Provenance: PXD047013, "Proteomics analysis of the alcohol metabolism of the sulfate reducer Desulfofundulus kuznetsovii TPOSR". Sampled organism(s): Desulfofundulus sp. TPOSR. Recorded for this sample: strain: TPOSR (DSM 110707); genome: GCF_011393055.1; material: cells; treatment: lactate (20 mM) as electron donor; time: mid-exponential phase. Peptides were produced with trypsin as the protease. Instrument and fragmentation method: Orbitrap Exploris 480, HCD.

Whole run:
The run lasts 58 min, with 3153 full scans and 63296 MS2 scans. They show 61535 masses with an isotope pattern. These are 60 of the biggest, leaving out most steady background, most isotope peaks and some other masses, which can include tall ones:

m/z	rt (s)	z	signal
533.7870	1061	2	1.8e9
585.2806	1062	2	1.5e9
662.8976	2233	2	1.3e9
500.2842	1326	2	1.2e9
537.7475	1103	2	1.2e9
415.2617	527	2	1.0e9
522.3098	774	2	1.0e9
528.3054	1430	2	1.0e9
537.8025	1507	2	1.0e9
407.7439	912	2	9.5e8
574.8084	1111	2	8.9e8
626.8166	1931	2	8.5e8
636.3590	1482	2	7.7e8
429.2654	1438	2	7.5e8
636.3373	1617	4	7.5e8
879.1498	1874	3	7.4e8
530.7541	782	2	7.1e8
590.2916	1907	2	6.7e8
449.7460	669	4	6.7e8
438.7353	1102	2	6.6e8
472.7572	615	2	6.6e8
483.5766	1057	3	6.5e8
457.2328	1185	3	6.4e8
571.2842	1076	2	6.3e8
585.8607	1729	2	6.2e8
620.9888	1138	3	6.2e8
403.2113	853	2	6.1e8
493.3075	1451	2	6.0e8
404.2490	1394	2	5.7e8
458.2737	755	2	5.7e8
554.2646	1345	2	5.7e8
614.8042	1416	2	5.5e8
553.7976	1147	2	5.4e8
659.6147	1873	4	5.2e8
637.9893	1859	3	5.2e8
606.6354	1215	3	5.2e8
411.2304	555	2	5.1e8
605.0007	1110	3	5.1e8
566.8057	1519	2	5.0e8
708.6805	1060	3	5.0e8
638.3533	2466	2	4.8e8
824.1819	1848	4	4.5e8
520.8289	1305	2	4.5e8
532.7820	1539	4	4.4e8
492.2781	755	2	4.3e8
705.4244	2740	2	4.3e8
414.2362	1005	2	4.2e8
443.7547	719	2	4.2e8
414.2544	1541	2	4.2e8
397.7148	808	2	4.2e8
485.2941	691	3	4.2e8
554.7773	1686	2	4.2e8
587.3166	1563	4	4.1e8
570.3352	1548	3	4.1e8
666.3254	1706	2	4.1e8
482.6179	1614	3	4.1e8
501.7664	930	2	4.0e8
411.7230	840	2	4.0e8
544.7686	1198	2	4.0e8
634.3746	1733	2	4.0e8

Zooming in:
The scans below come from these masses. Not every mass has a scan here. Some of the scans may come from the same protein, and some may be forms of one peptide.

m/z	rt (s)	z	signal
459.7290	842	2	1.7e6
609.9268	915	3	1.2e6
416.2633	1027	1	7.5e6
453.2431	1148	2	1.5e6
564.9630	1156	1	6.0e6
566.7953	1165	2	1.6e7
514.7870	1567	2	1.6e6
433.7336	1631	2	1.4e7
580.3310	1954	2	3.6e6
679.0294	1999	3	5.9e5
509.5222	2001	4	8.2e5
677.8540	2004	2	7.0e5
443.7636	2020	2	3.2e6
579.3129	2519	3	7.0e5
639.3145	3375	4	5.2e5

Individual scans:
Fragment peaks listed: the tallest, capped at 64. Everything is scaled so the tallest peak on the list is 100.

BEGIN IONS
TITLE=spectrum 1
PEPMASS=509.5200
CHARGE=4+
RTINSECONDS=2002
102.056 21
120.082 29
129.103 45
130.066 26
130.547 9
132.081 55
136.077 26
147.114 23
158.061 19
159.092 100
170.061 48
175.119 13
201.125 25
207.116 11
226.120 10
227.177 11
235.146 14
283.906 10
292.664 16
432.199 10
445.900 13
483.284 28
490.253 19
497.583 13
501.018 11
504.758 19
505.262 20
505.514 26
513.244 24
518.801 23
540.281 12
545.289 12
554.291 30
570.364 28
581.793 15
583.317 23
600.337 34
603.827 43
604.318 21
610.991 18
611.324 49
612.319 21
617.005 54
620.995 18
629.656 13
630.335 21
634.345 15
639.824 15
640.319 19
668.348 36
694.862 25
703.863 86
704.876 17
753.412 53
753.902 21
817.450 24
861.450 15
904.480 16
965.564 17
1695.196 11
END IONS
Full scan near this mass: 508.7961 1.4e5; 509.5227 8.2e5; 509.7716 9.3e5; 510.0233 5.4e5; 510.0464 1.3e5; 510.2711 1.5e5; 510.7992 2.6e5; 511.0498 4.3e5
Proposed peptides: {"WTNKVAEVVLGTEPNIVK with a calcium ion in place of two protons (+37.947 Da); the site is not settled": 0.90}
Source protein: CO-methylating acetyl-CoA synthase corrinoid iron-sulfur protein small subunit /acetyl-CoA decarbonylase/synthase delta subunit (SAMN02745219_00977, A0A1M6DMW6, Desulfofundulus thermosubterraneus)
Interpreted peaks:
102.056,imm(E)
129.103,y1-H2O
147.114,y1
159.092,imm(W)
504.758,y9++
505.262,precursor-NH3++++
505.514,precursor-NH3++++ isotope
513.244,b4-NH3
554.291,y10++
570.364,y5
583.317,y16+++
603.827,y11++
612.319,b5-NH3
617.005,y17+++
668.348,y12++
694.862,y13-H2O++
703.863,y13++
817.450,y15++

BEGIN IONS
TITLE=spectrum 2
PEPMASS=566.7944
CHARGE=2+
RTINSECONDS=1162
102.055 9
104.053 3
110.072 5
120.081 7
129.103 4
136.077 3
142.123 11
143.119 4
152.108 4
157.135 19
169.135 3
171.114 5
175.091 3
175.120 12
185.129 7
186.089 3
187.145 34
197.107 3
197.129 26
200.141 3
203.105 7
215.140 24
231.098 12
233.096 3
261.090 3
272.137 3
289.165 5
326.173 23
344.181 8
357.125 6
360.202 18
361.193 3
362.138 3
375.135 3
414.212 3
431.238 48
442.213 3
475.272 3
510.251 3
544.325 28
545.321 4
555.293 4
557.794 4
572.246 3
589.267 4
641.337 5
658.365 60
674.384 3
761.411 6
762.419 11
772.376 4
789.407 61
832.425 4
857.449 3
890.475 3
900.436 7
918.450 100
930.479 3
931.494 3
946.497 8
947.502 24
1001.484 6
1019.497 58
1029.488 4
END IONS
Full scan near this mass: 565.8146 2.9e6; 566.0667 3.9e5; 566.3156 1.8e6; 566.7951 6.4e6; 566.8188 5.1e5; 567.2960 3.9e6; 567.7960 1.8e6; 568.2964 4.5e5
Proposed peptides: {"ITEMNLAANR": 0.99}
Source protein: CO-methylating acetyl-CoA synthase corrinoid iron-sulfur protein small subunit /acetyl-CoA decarbonylase/synthase delta subunit (SAMN02745219_00977, A0A1M6DMW6, Desulfofundulus thermosubterraneus)
Interpreted peaks:
102.055,imm(E)
104.053,imm(M)
157.135,internal-LA-CO
175.120,y1
185.129,internal-LA
186.089,internal-AN
187.145,a2
197.129,b2-H2O
203.105,internal-TE-CO
215.140,b2
231.098,internal-TE
233.096,internal-EM-CO
261.090,internal-EM
272.137,y2-NH3
289.165,y2
326.173,b3-H2O
344.181,b3
357.125,internal-EMN-H2O
360.202,y3
362.138,internal-TEM
375.135,internal-EMN
414.212,y4-NH3
431.238,y4
510.251,y9++
544.325,y5
557.794,precursor-H2O++
572.246,b5-NH3
589.267,b5
641.337,y6-NH3
658.365,y6
772.376,y7-NH3
789.407,y7
900.436,y8-H2O
918.450,y8
1001.484,y9-H2O
1019.497,y9

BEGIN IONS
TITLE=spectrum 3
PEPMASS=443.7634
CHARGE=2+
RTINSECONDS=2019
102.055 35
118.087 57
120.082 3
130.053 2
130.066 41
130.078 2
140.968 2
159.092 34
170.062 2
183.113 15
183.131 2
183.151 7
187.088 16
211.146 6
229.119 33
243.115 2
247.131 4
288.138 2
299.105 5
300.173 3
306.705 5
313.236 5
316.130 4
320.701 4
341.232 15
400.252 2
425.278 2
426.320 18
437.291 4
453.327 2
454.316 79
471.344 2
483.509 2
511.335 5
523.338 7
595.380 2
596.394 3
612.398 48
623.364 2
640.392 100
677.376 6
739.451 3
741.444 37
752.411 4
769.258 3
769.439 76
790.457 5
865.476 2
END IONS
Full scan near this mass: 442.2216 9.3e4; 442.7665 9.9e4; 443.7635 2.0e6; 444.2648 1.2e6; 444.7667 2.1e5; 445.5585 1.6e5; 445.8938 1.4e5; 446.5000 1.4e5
Proposed peptides: {"RAILWEV": 0.90}
Source protein: CO-methylating acetyl-CoA synthase corrinoid iron-sulfur protein small subunit /acetyl-CoA decarbonylase/synthase delta subunit (SAMN02745219_00977, A0A1M6DMW6, Desulfofundulus thermosubterraneus)
Interpreted peaks:
102.055,imm(E)
118.087,y1
159.092,imm(W)
229.119,y2-H2O
247.131,y2
288.138,internal-WE-CO
300.173,internal-LW
313.236,a3
316.130,internal-WE
320.701,b5++
341.232,b3
426.320,a4
437.291,b4-NH3
454.316,b4
612.398,a5
623.364,b5-NH3
640.392,b5
741.444,a6
752.411,b6-NH3
769.439,b6

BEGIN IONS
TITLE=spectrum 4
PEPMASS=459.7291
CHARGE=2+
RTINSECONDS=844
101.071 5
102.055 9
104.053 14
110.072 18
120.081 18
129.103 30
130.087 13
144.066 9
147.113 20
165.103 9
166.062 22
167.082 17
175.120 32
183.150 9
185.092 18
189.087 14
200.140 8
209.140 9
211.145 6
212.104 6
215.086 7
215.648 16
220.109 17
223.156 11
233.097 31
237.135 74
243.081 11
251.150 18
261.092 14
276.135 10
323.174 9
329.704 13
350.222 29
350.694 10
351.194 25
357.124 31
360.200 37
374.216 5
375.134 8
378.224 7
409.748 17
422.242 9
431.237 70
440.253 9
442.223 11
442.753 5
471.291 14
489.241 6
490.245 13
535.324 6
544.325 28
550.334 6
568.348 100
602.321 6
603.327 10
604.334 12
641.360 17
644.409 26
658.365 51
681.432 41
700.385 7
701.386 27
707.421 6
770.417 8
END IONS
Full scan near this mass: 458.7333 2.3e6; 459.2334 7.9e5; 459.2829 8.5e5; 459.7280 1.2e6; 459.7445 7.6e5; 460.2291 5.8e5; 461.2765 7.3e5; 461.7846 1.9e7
Relative to scan 2, this peptide measures about 214.13 Da lighter. Shared peaks include scan 2's y1, y3, y4, y5 and y6. Shifted by that mass: scan 2's b5 to 375.134 (b3 here).
Proposed peptides: {"EMNLAANR": 0.98}
Source protein: CO-methylating acetyl-CoA synthase corrinoid iron-sulfur protein small subunit /acetyl-CoA decarbonylase/synthase delta subunit (SAMN02745219_00977, A0A1M6DMW6, Desulfofundulus thermosubterraneus)
Interpreted peaks:
102.055,a1
104.053,imm(M)
175.120,y1
233.097,a2
243.081,b2-H2O
261.092,b2
357.124,b3-H2O
360.200,y3
375.134,b3
431.237,y4
544.325,y5
658.365,y6

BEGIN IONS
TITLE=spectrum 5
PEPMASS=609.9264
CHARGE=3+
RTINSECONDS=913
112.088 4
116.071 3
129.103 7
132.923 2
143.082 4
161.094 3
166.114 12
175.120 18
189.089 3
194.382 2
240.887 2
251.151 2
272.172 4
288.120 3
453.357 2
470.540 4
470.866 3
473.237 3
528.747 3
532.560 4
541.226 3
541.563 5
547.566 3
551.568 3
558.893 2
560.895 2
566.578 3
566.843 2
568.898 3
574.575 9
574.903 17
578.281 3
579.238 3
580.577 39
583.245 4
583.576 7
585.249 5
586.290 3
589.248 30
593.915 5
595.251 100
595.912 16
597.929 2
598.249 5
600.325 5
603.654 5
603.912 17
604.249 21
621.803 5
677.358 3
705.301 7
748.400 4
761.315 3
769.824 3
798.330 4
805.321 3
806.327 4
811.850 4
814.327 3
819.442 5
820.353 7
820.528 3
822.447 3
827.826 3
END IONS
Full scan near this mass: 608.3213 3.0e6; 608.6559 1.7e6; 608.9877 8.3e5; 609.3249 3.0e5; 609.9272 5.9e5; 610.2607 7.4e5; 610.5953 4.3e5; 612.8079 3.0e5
Proposed peptides: {"STTEEAPEWGNQERR with a calcium ion in place of two protons (+37.947 Da) (unlocalised)": 0.90}
Source protein: CO-methylating acetyl-CoA synthase corrinoid iron-sulfur protein small subunit /acetyl-CoA decarbonylase/synthase delta subunit (SAMN02745219_00977, A0A1M6DMW6, Desulfofundulus thermosubterraneus)
Interpreted peaks:
112.088,imm(R-NH3)
161.094,a2
166.114,y2++
175.120,y1
189.089,b2
473.237,y7++
528.747,y8-H2O++
586.290,y9++
603.912,precursor-H2O+++
604.249,precursor-NH3+++
621.803,y10++
705.301,y11++
761.315,y12-NH3++
769.824,y12++
811.850,y13-NH3++
820.353,y13++

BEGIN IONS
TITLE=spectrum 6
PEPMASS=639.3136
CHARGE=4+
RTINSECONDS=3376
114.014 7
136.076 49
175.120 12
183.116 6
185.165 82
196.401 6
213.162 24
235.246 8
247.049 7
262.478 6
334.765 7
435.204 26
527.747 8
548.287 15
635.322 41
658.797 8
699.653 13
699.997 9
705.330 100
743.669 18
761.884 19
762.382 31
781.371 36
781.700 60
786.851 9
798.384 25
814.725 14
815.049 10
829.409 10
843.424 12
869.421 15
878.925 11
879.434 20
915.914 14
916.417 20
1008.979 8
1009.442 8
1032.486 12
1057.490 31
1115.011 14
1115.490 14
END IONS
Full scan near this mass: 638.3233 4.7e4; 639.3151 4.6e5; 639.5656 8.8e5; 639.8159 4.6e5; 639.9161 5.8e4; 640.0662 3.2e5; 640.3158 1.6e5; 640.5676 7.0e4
Proposed peptides: {"IVIDPSVGALGYGIEYAYSIMER plus a calcium ion in place of two protons (+37.947 Da), site not determined": 0.90}
Source protein: a variant or close relative of CO-methylating acetyl-CoA synthase corrinoid iron-sulfur protein small subunit /acetyl-CoA decarbonylase/synthase delta subunit (SAMN02745219_00977, A0A1M6DMW6, Desulfofundulus thermosubterraneus)
Interpreted peaks:
136.076,imm(Y)
175.120,y1
185.165,a2
213.162,b2
435.204,y3
548.287,y4
635.322,y5
781.371,y6-NH3
798.384,y6
869.421,y7
915.914,y16++
916.417,y16++ isotope
1008.979,y18++
1032.486,y8
1057.490,y19++
1115.011,y20++

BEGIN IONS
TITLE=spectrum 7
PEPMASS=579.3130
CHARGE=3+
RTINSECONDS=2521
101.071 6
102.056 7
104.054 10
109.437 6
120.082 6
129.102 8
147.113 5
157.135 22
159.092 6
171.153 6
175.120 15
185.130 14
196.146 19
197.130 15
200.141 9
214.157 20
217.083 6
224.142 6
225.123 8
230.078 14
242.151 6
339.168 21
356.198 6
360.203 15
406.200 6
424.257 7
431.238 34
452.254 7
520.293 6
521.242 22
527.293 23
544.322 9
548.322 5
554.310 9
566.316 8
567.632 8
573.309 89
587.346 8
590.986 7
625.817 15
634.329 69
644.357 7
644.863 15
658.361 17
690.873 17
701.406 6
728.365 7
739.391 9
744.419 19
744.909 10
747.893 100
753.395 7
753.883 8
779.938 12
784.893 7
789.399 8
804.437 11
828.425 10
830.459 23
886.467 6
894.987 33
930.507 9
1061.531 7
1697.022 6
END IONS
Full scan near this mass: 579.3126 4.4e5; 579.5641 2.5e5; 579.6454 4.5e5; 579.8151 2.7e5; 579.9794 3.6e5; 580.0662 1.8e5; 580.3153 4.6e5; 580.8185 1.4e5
Compared with scan 2, the neutral mass is about 603.34 Da heavier. The peaks in common include scan 2's y1, y3, y4, y5, y6 and y7.
Proposed peptides: {"QLNILITEMNLAANR and a sodium ion in place of a proton (+21.982 Da), position not fixed by the fragments": 0.90}
Source protein: CO-methylating acetyl-CoA synthase corrinoid iron-sulfur protein small subunit /acetyl-CoA decarbonylase/synthase delta subunit (SAMN02745219_00977, A0A1M6DMW6, Desulfofundulus thermosubterraneus)
Interpreted peaks:
101.071,a1
104.054,imm(M)
157.135,internal-LA-CO
175.120,y1
185.130,internal-LA
214.157,a2
224.142,b2-H2O
225.123,b2-NH3
242.151,b2
339.168,b3-NH3
356.198,b3
360.203,y3
431.238,y4
452.254,b4-NH3
521.242,y9++
527.293,y5-NH3
544.322,y5
573.309,precursor-H2O+++
625.817,y11-NH3++
634.329,y11++
658.361,y6
690.873,y12++
747.893,y13++
789.399,y7
804.437,y14++
930.507,b8-NH3
1061.531,b9-NH3

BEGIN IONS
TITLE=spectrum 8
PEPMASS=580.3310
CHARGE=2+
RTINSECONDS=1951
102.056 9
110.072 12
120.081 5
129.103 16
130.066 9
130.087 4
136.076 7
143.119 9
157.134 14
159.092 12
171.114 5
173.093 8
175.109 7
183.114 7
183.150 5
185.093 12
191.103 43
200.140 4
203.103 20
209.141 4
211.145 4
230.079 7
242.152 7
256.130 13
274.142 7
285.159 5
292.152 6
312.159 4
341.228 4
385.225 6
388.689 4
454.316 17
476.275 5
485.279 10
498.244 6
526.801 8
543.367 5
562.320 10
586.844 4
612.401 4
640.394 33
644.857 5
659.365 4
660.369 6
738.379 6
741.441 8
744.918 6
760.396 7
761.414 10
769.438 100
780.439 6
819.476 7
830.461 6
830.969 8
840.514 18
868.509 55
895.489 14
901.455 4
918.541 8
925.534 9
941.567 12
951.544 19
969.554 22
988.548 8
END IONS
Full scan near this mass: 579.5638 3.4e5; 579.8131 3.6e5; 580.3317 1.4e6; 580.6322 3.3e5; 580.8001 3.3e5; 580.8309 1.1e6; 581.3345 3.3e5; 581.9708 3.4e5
Compared with scan 3, this peptide measures about 273.14 Da heavier. Shared peaks include scan 3's b3, b4, b5 and b6.
Proposed peptides: {"RAILWEVTTA": 0.99}
Source protein: CO-methylating acetyl-CoA synthase corrinoid iron-sulfur protein small subunit /acetyl-CoA decarbonylase/synthase delta subunit (SAMN02745219_00977, A0A1M6DMW6, Desulfofundulus thermosubterraneus)
Interpreted peaks:
102.056,imm(E)
159.092,imm(W)
173.093,y2-H2O
175.109,internal-TT-CO
185.093,internal-TT-H2O
191.103,y2
203.103,internal-TT
274.142,y3-H2O
292.152,y3
341.228,b3
385.225,b6++
454.316,b4
476.275,b8-H2O++
485.279,b8++
526.801,b9-H2O++
612.401,a5
640.394,b5
741.441,a6
769.438,b6
840.514,a7
868.509,b7
951.544,b8-H2O
969.554,b8

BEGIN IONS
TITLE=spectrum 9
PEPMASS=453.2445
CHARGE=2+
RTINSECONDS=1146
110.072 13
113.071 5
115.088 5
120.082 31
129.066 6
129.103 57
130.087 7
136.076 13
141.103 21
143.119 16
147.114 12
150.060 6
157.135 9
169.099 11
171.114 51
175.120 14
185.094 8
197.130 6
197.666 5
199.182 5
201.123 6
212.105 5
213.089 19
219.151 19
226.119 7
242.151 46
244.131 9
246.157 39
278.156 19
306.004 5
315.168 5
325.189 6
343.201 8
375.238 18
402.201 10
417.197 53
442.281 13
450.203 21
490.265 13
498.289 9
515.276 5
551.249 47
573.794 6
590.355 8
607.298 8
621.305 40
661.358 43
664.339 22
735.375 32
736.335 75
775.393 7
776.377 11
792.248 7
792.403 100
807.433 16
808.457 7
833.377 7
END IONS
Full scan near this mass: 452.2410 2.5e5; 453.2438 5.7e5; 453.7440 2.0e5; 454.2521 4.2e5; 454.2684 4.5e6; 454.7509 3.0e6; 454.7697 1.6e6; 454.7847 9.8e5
Proposed peptides: {"IGALTGDKM": 0.99}
Source protein: CO-methylating acetyl-CoA synthase corrinoid iron-sulfur protein small subunit /acetyl-CoA decarbonylase/synthase delta subunit (SAMN02745219_00977, A0A1M6DMW6, Desulfofundulus thermosubterraneus)
Interpreted peaks:
143.119,a2
150.060,y1
171.114,b2
242.151,b3
278.156,y2
343.201,internal-GALT
402.201,internal-TGDK
450.203,y4
551.249,y5
664.339,y6
735.375,y7
792.403,y8

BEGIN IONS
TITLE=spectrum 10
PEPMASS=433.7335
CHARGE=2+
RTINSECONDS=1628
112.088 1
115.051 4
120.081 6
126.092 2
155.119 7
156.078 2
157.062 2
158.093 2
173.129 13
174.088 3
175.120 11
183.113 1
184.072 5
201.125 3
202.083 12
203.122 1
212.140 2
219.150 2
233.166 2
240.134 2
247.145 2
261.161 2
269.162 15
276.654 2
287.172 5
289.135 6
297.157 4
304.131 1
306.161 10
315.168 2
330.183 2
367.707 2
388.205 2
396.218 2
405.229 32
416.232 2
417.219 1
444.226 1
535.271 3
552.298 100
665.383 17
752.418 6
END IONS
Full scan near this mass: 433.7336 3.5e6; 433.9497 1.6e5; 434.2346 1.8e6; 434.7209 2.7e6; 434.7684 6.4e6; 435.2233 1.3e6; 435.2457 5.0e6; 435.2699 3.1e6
Proposed peptides: {"GGSLFVMR": 0.99}
Source protein: CO-methylating acetyl-CoA synthase corrinoid iron-sulfur protein small subunit /acetyl-CoA decarbonylase/synthase delta subunit (SAMN02745219_00977, A0A1M6DMW6, Desulfofundulus thermosubterraneus)
Interpreted peaks:
112.088,imm(R-NH3)
115.051,b2
120.081,imm(F)
158.093,y1-NH3
173.129,internal-SL-CO
174.088,a3
175.120,y1
183.113,internal-SL-H2O
184.072,b3-H2O
201.125,internal-SL
202.083,b3
219.150,internal-FV-CO
233.166,internal-LF-CO
247.145,internal-FV
261.161,internal-LF
276.654,y4++
287.172,a4
289.135,y2-NH3
297.157,b4-H2O
306.161,y2
315.168,b4
367.707,y6-H2O++
388.205,y3-NH3
396.218,y7-H2O++
405.229,y3
444.226,b5-H2O
535.271,y4-NH3
552.298,y4
665.383,y5
752.418,y6

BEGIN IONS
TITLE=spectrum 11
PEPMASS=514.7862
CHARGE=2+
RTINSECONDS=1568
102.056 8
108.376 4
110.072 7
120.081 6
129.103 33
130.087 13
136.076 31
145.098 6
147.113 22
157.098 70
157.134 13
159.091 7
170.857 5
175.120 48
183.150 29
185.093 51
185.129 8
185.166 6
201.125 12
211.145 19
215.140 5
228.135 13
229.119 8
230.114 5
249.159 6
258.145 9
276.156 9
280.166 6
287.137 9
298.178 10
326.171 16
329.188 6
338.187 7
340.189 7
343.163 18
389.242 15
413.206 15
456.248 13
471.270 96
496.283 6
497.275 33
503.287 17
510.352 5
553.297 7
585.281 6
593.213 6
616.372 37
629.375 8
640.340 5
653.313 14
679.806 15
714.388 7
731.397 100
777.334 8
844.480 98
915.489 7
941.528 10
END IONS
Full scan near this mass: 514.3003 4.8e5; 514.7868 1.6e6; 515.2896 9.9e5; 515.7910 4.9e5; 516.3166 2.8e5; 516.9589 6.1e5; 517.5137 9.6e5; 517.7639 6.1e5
Proposed peptides: {"SPLDINLEK": 0.99}
Source protein: CO-methylating acetyl-CoA synthase corrinoid iron-sulfur protein small subunit /acetyl-CoA decarbonylase/synthase delta subunit (SAMN02745219_00977, A0A1M6DMW6, Desulfofundulus thermosubterraneus)
Interpreted peaks:
102.056,imm(E)
129.103,y1-H2O
130.087,y1-NH3
147.113,y1
157.098,a2
183.150,internal-PL-CO
185.093,b2
201.125,internal-LD-CO
211.145,internal-PL
228.135,internal-IN
229.119,internal-LD
258.145,y2-H2O
276.156,y2
280.166,b3-H2O
298.178,b3
326.171,internal-PLD
343.163,internal-DIN
389.242,y3
413.206,b4
456.248,internal-LDIN
471.270,y8++
503.287,y4
616.372,y5
640.340,b6
731.397,y6
844.480,y7
941.528,y8

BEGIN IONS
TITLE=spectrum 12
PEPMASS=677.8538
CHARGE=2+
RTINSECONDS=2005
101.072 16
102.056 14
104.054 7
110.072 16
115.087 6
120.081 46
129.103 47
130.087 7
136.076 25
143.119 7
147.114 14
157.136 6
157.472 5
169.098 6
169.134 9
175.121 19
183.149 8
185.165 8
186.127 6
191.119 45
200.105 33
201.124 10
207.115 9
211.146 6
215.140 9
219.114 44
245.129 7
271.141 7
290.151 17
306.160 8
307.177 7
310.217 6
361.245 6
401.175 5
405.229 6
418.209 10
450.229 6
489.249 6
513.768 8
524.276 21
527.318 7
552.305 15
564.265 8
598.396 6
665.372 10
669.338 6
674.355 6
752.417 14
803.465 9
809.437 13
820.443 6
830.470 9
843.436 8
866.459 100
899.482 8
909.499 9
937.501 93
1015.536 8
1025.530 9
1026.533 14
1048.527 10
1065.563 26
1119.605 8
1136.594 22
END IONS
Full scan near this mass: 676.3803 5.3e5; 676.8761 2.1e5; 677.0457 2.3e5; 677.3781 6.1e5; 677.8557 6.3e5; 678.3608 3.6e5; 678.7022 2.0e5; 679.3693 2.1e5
Relative to scan 10, the neutral mass is about 488.24 Da heavier. Shared peaks include scan 10's y1, y2, y3, y4 and y6.
Proposed peptides: {"AFAQAGGSLFVMR": 0.99}
Source protein: CO-methylating acetyl-CoA synthase corrinoid iron-sulfur protein small subunit /acetyl-CoA decarbonylase/synthase delta subunit (SAMN02745219_00977, A0A1M6DMW6, Desulfofundulus thermosubterraneus)
Interpreted peaks:
101.072,imm(Q)
104.054,imm(M)
120.081,imm(F)
175.121,y1
191.119,a2
200.105,internal-AQ
201.124,internal-SL
219.114,b2
271.141,internal-AQA
290.151,b3
306.160,y2
405.229,y3
418.209,b4
489.249,b5
524.276,y10-H2O++
552.305,y4
669.338,precursor-NH3++
752.417,y6
809.437,y7
866.459,y8
937.501,y9
1048.527,y10-NH3
1065.563,y10
1136.594,y11

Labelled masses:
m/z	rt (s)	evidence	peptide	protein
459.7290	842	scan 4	EMNLAANR	CO-methylating acetyl-CoA synthase corrinoid iron-sulfur protein small subunit /acetyl-CoA decarbonylase/synthase delta subunit (A0A1M6DMW6)
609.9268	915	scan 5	STTEEAPEWGNQERR plus a calcium ion in place of two protons (+37.947 Da), site not determined	CO-methylating acetyl-CoA synthase corrinoid iron-sulfur protein small subunit /acetyl-CoA decarbonylase/synthase delta subunit (A0A1M6DMW6)
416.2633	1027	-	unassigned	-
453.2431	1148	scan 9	IGALTGDKM	CO-methylating acetyl-CoA synthase corrinoid iron-sulfur protein small subunit /acetyl-CoA decarbonylase/synthase delta subunit (A0A1M6DMW6)
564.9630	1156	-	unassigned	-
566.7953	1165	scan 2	ITEMNLAANR	CO-methylating acetyl-CoA synthase corrinoid iron-sulfur protein small subunit /acetyl-CoA decarbonylase/synthase delta subunit (A0A1M6DMW6)
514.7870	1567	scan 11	SPLDINLEK	CO-methylating acetyl-CoA synthase corrinoid iron-sulfur protein small subunit /acetyl-CoA decarbonylase/synthase delta subunit (A0A1M6DMW6)
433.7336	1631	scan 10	GGSLFVMR	CO-methylating acetyl-CoA synthase corrinoid iron-sulfur protein small subunit /acetyl-CoA decarbonylase/synthase delta subunit (A0A1M6DMW6)
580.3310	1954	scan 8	RAILWEVTTA	CO-methylating acetyl-CoA synthase corrinoid iron-sulfur protein small subunit /acetyl-CoA decarbonylase/synthase delta subunit (A0A1M6DMW6)
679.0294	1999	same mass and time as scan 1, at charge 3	WTNKVAEVVLGTEPNIVK with a calcium ion in place of two protons (+37.947 Da); the site is not settled	CO-methylating acetyl-CoA synthase corrinoid iron-sulfur protein small subunit /acetyl-CoA decarbonylase/synthase delta subunit (A0A1M6DMW6)
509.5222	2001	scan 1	WTNKVAEVVLGTEPNIVK plus a calcium ion in place of two protons (+37.947 Da), site not determined	CO-methylating acetyl-CoA synthase corrinoid iron-sulfur protein small subunit /acetyl-CoA decarbonylase/synthase delta subunit (A0A1M6DMW6)
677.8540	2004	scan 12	AFAQAGGSLFVMR	CO-methylating acetyl-CoA synthase corrinoid iron-sulfur protein small subunit /acetyl-CoA decarbonylase/synthase delta subunit (A0A1M6DMW6)
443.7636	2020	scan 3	RAILWEV	CO-methylating acetyl-CoA synthase corrinoid iron-sulfur protein small subunit /acetyl-CoA decarbonylase/synthase delta subunit (A0A1M6DMW6)
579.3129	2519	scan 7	QLNILITEMNLAANR plus a sodium ion in place of a proton (+21.982 Da), site not determined	CO-methylating acetyl-CoA synthase corrinoid iron-sulfur protein small subunit /acetyl-CoA decarbonylase/synthase delta subunit (A0A1M6DMW6)
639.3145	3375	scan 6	IVIDPSVGALGYGIEYAYSIMER with a calcium ion in place of two protons (+37.947 Da); the site is not settled	a variant or close relative of CO-methylating acetyl-CoA synthase corrinoid iron-sulfur protein small subunit /acetyl-CoA decarbonylase/synthase delta subunit (A0A1M6DMW6)

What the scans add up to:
- Scans 1, 2, 3, 4, 5, 6, 7, 8, 9, 10, 11 and 12: 12 peptides of CO-methylating acetyl-CoA synthase corrinoid iron-sulfur protein small subunit /acetyl-CoA decarbonylase/synthase delta subunit (SAMN02745219_00977, A0A1M6DMW6, Desulfofundulus thermosubterraneus) or of its close relatives.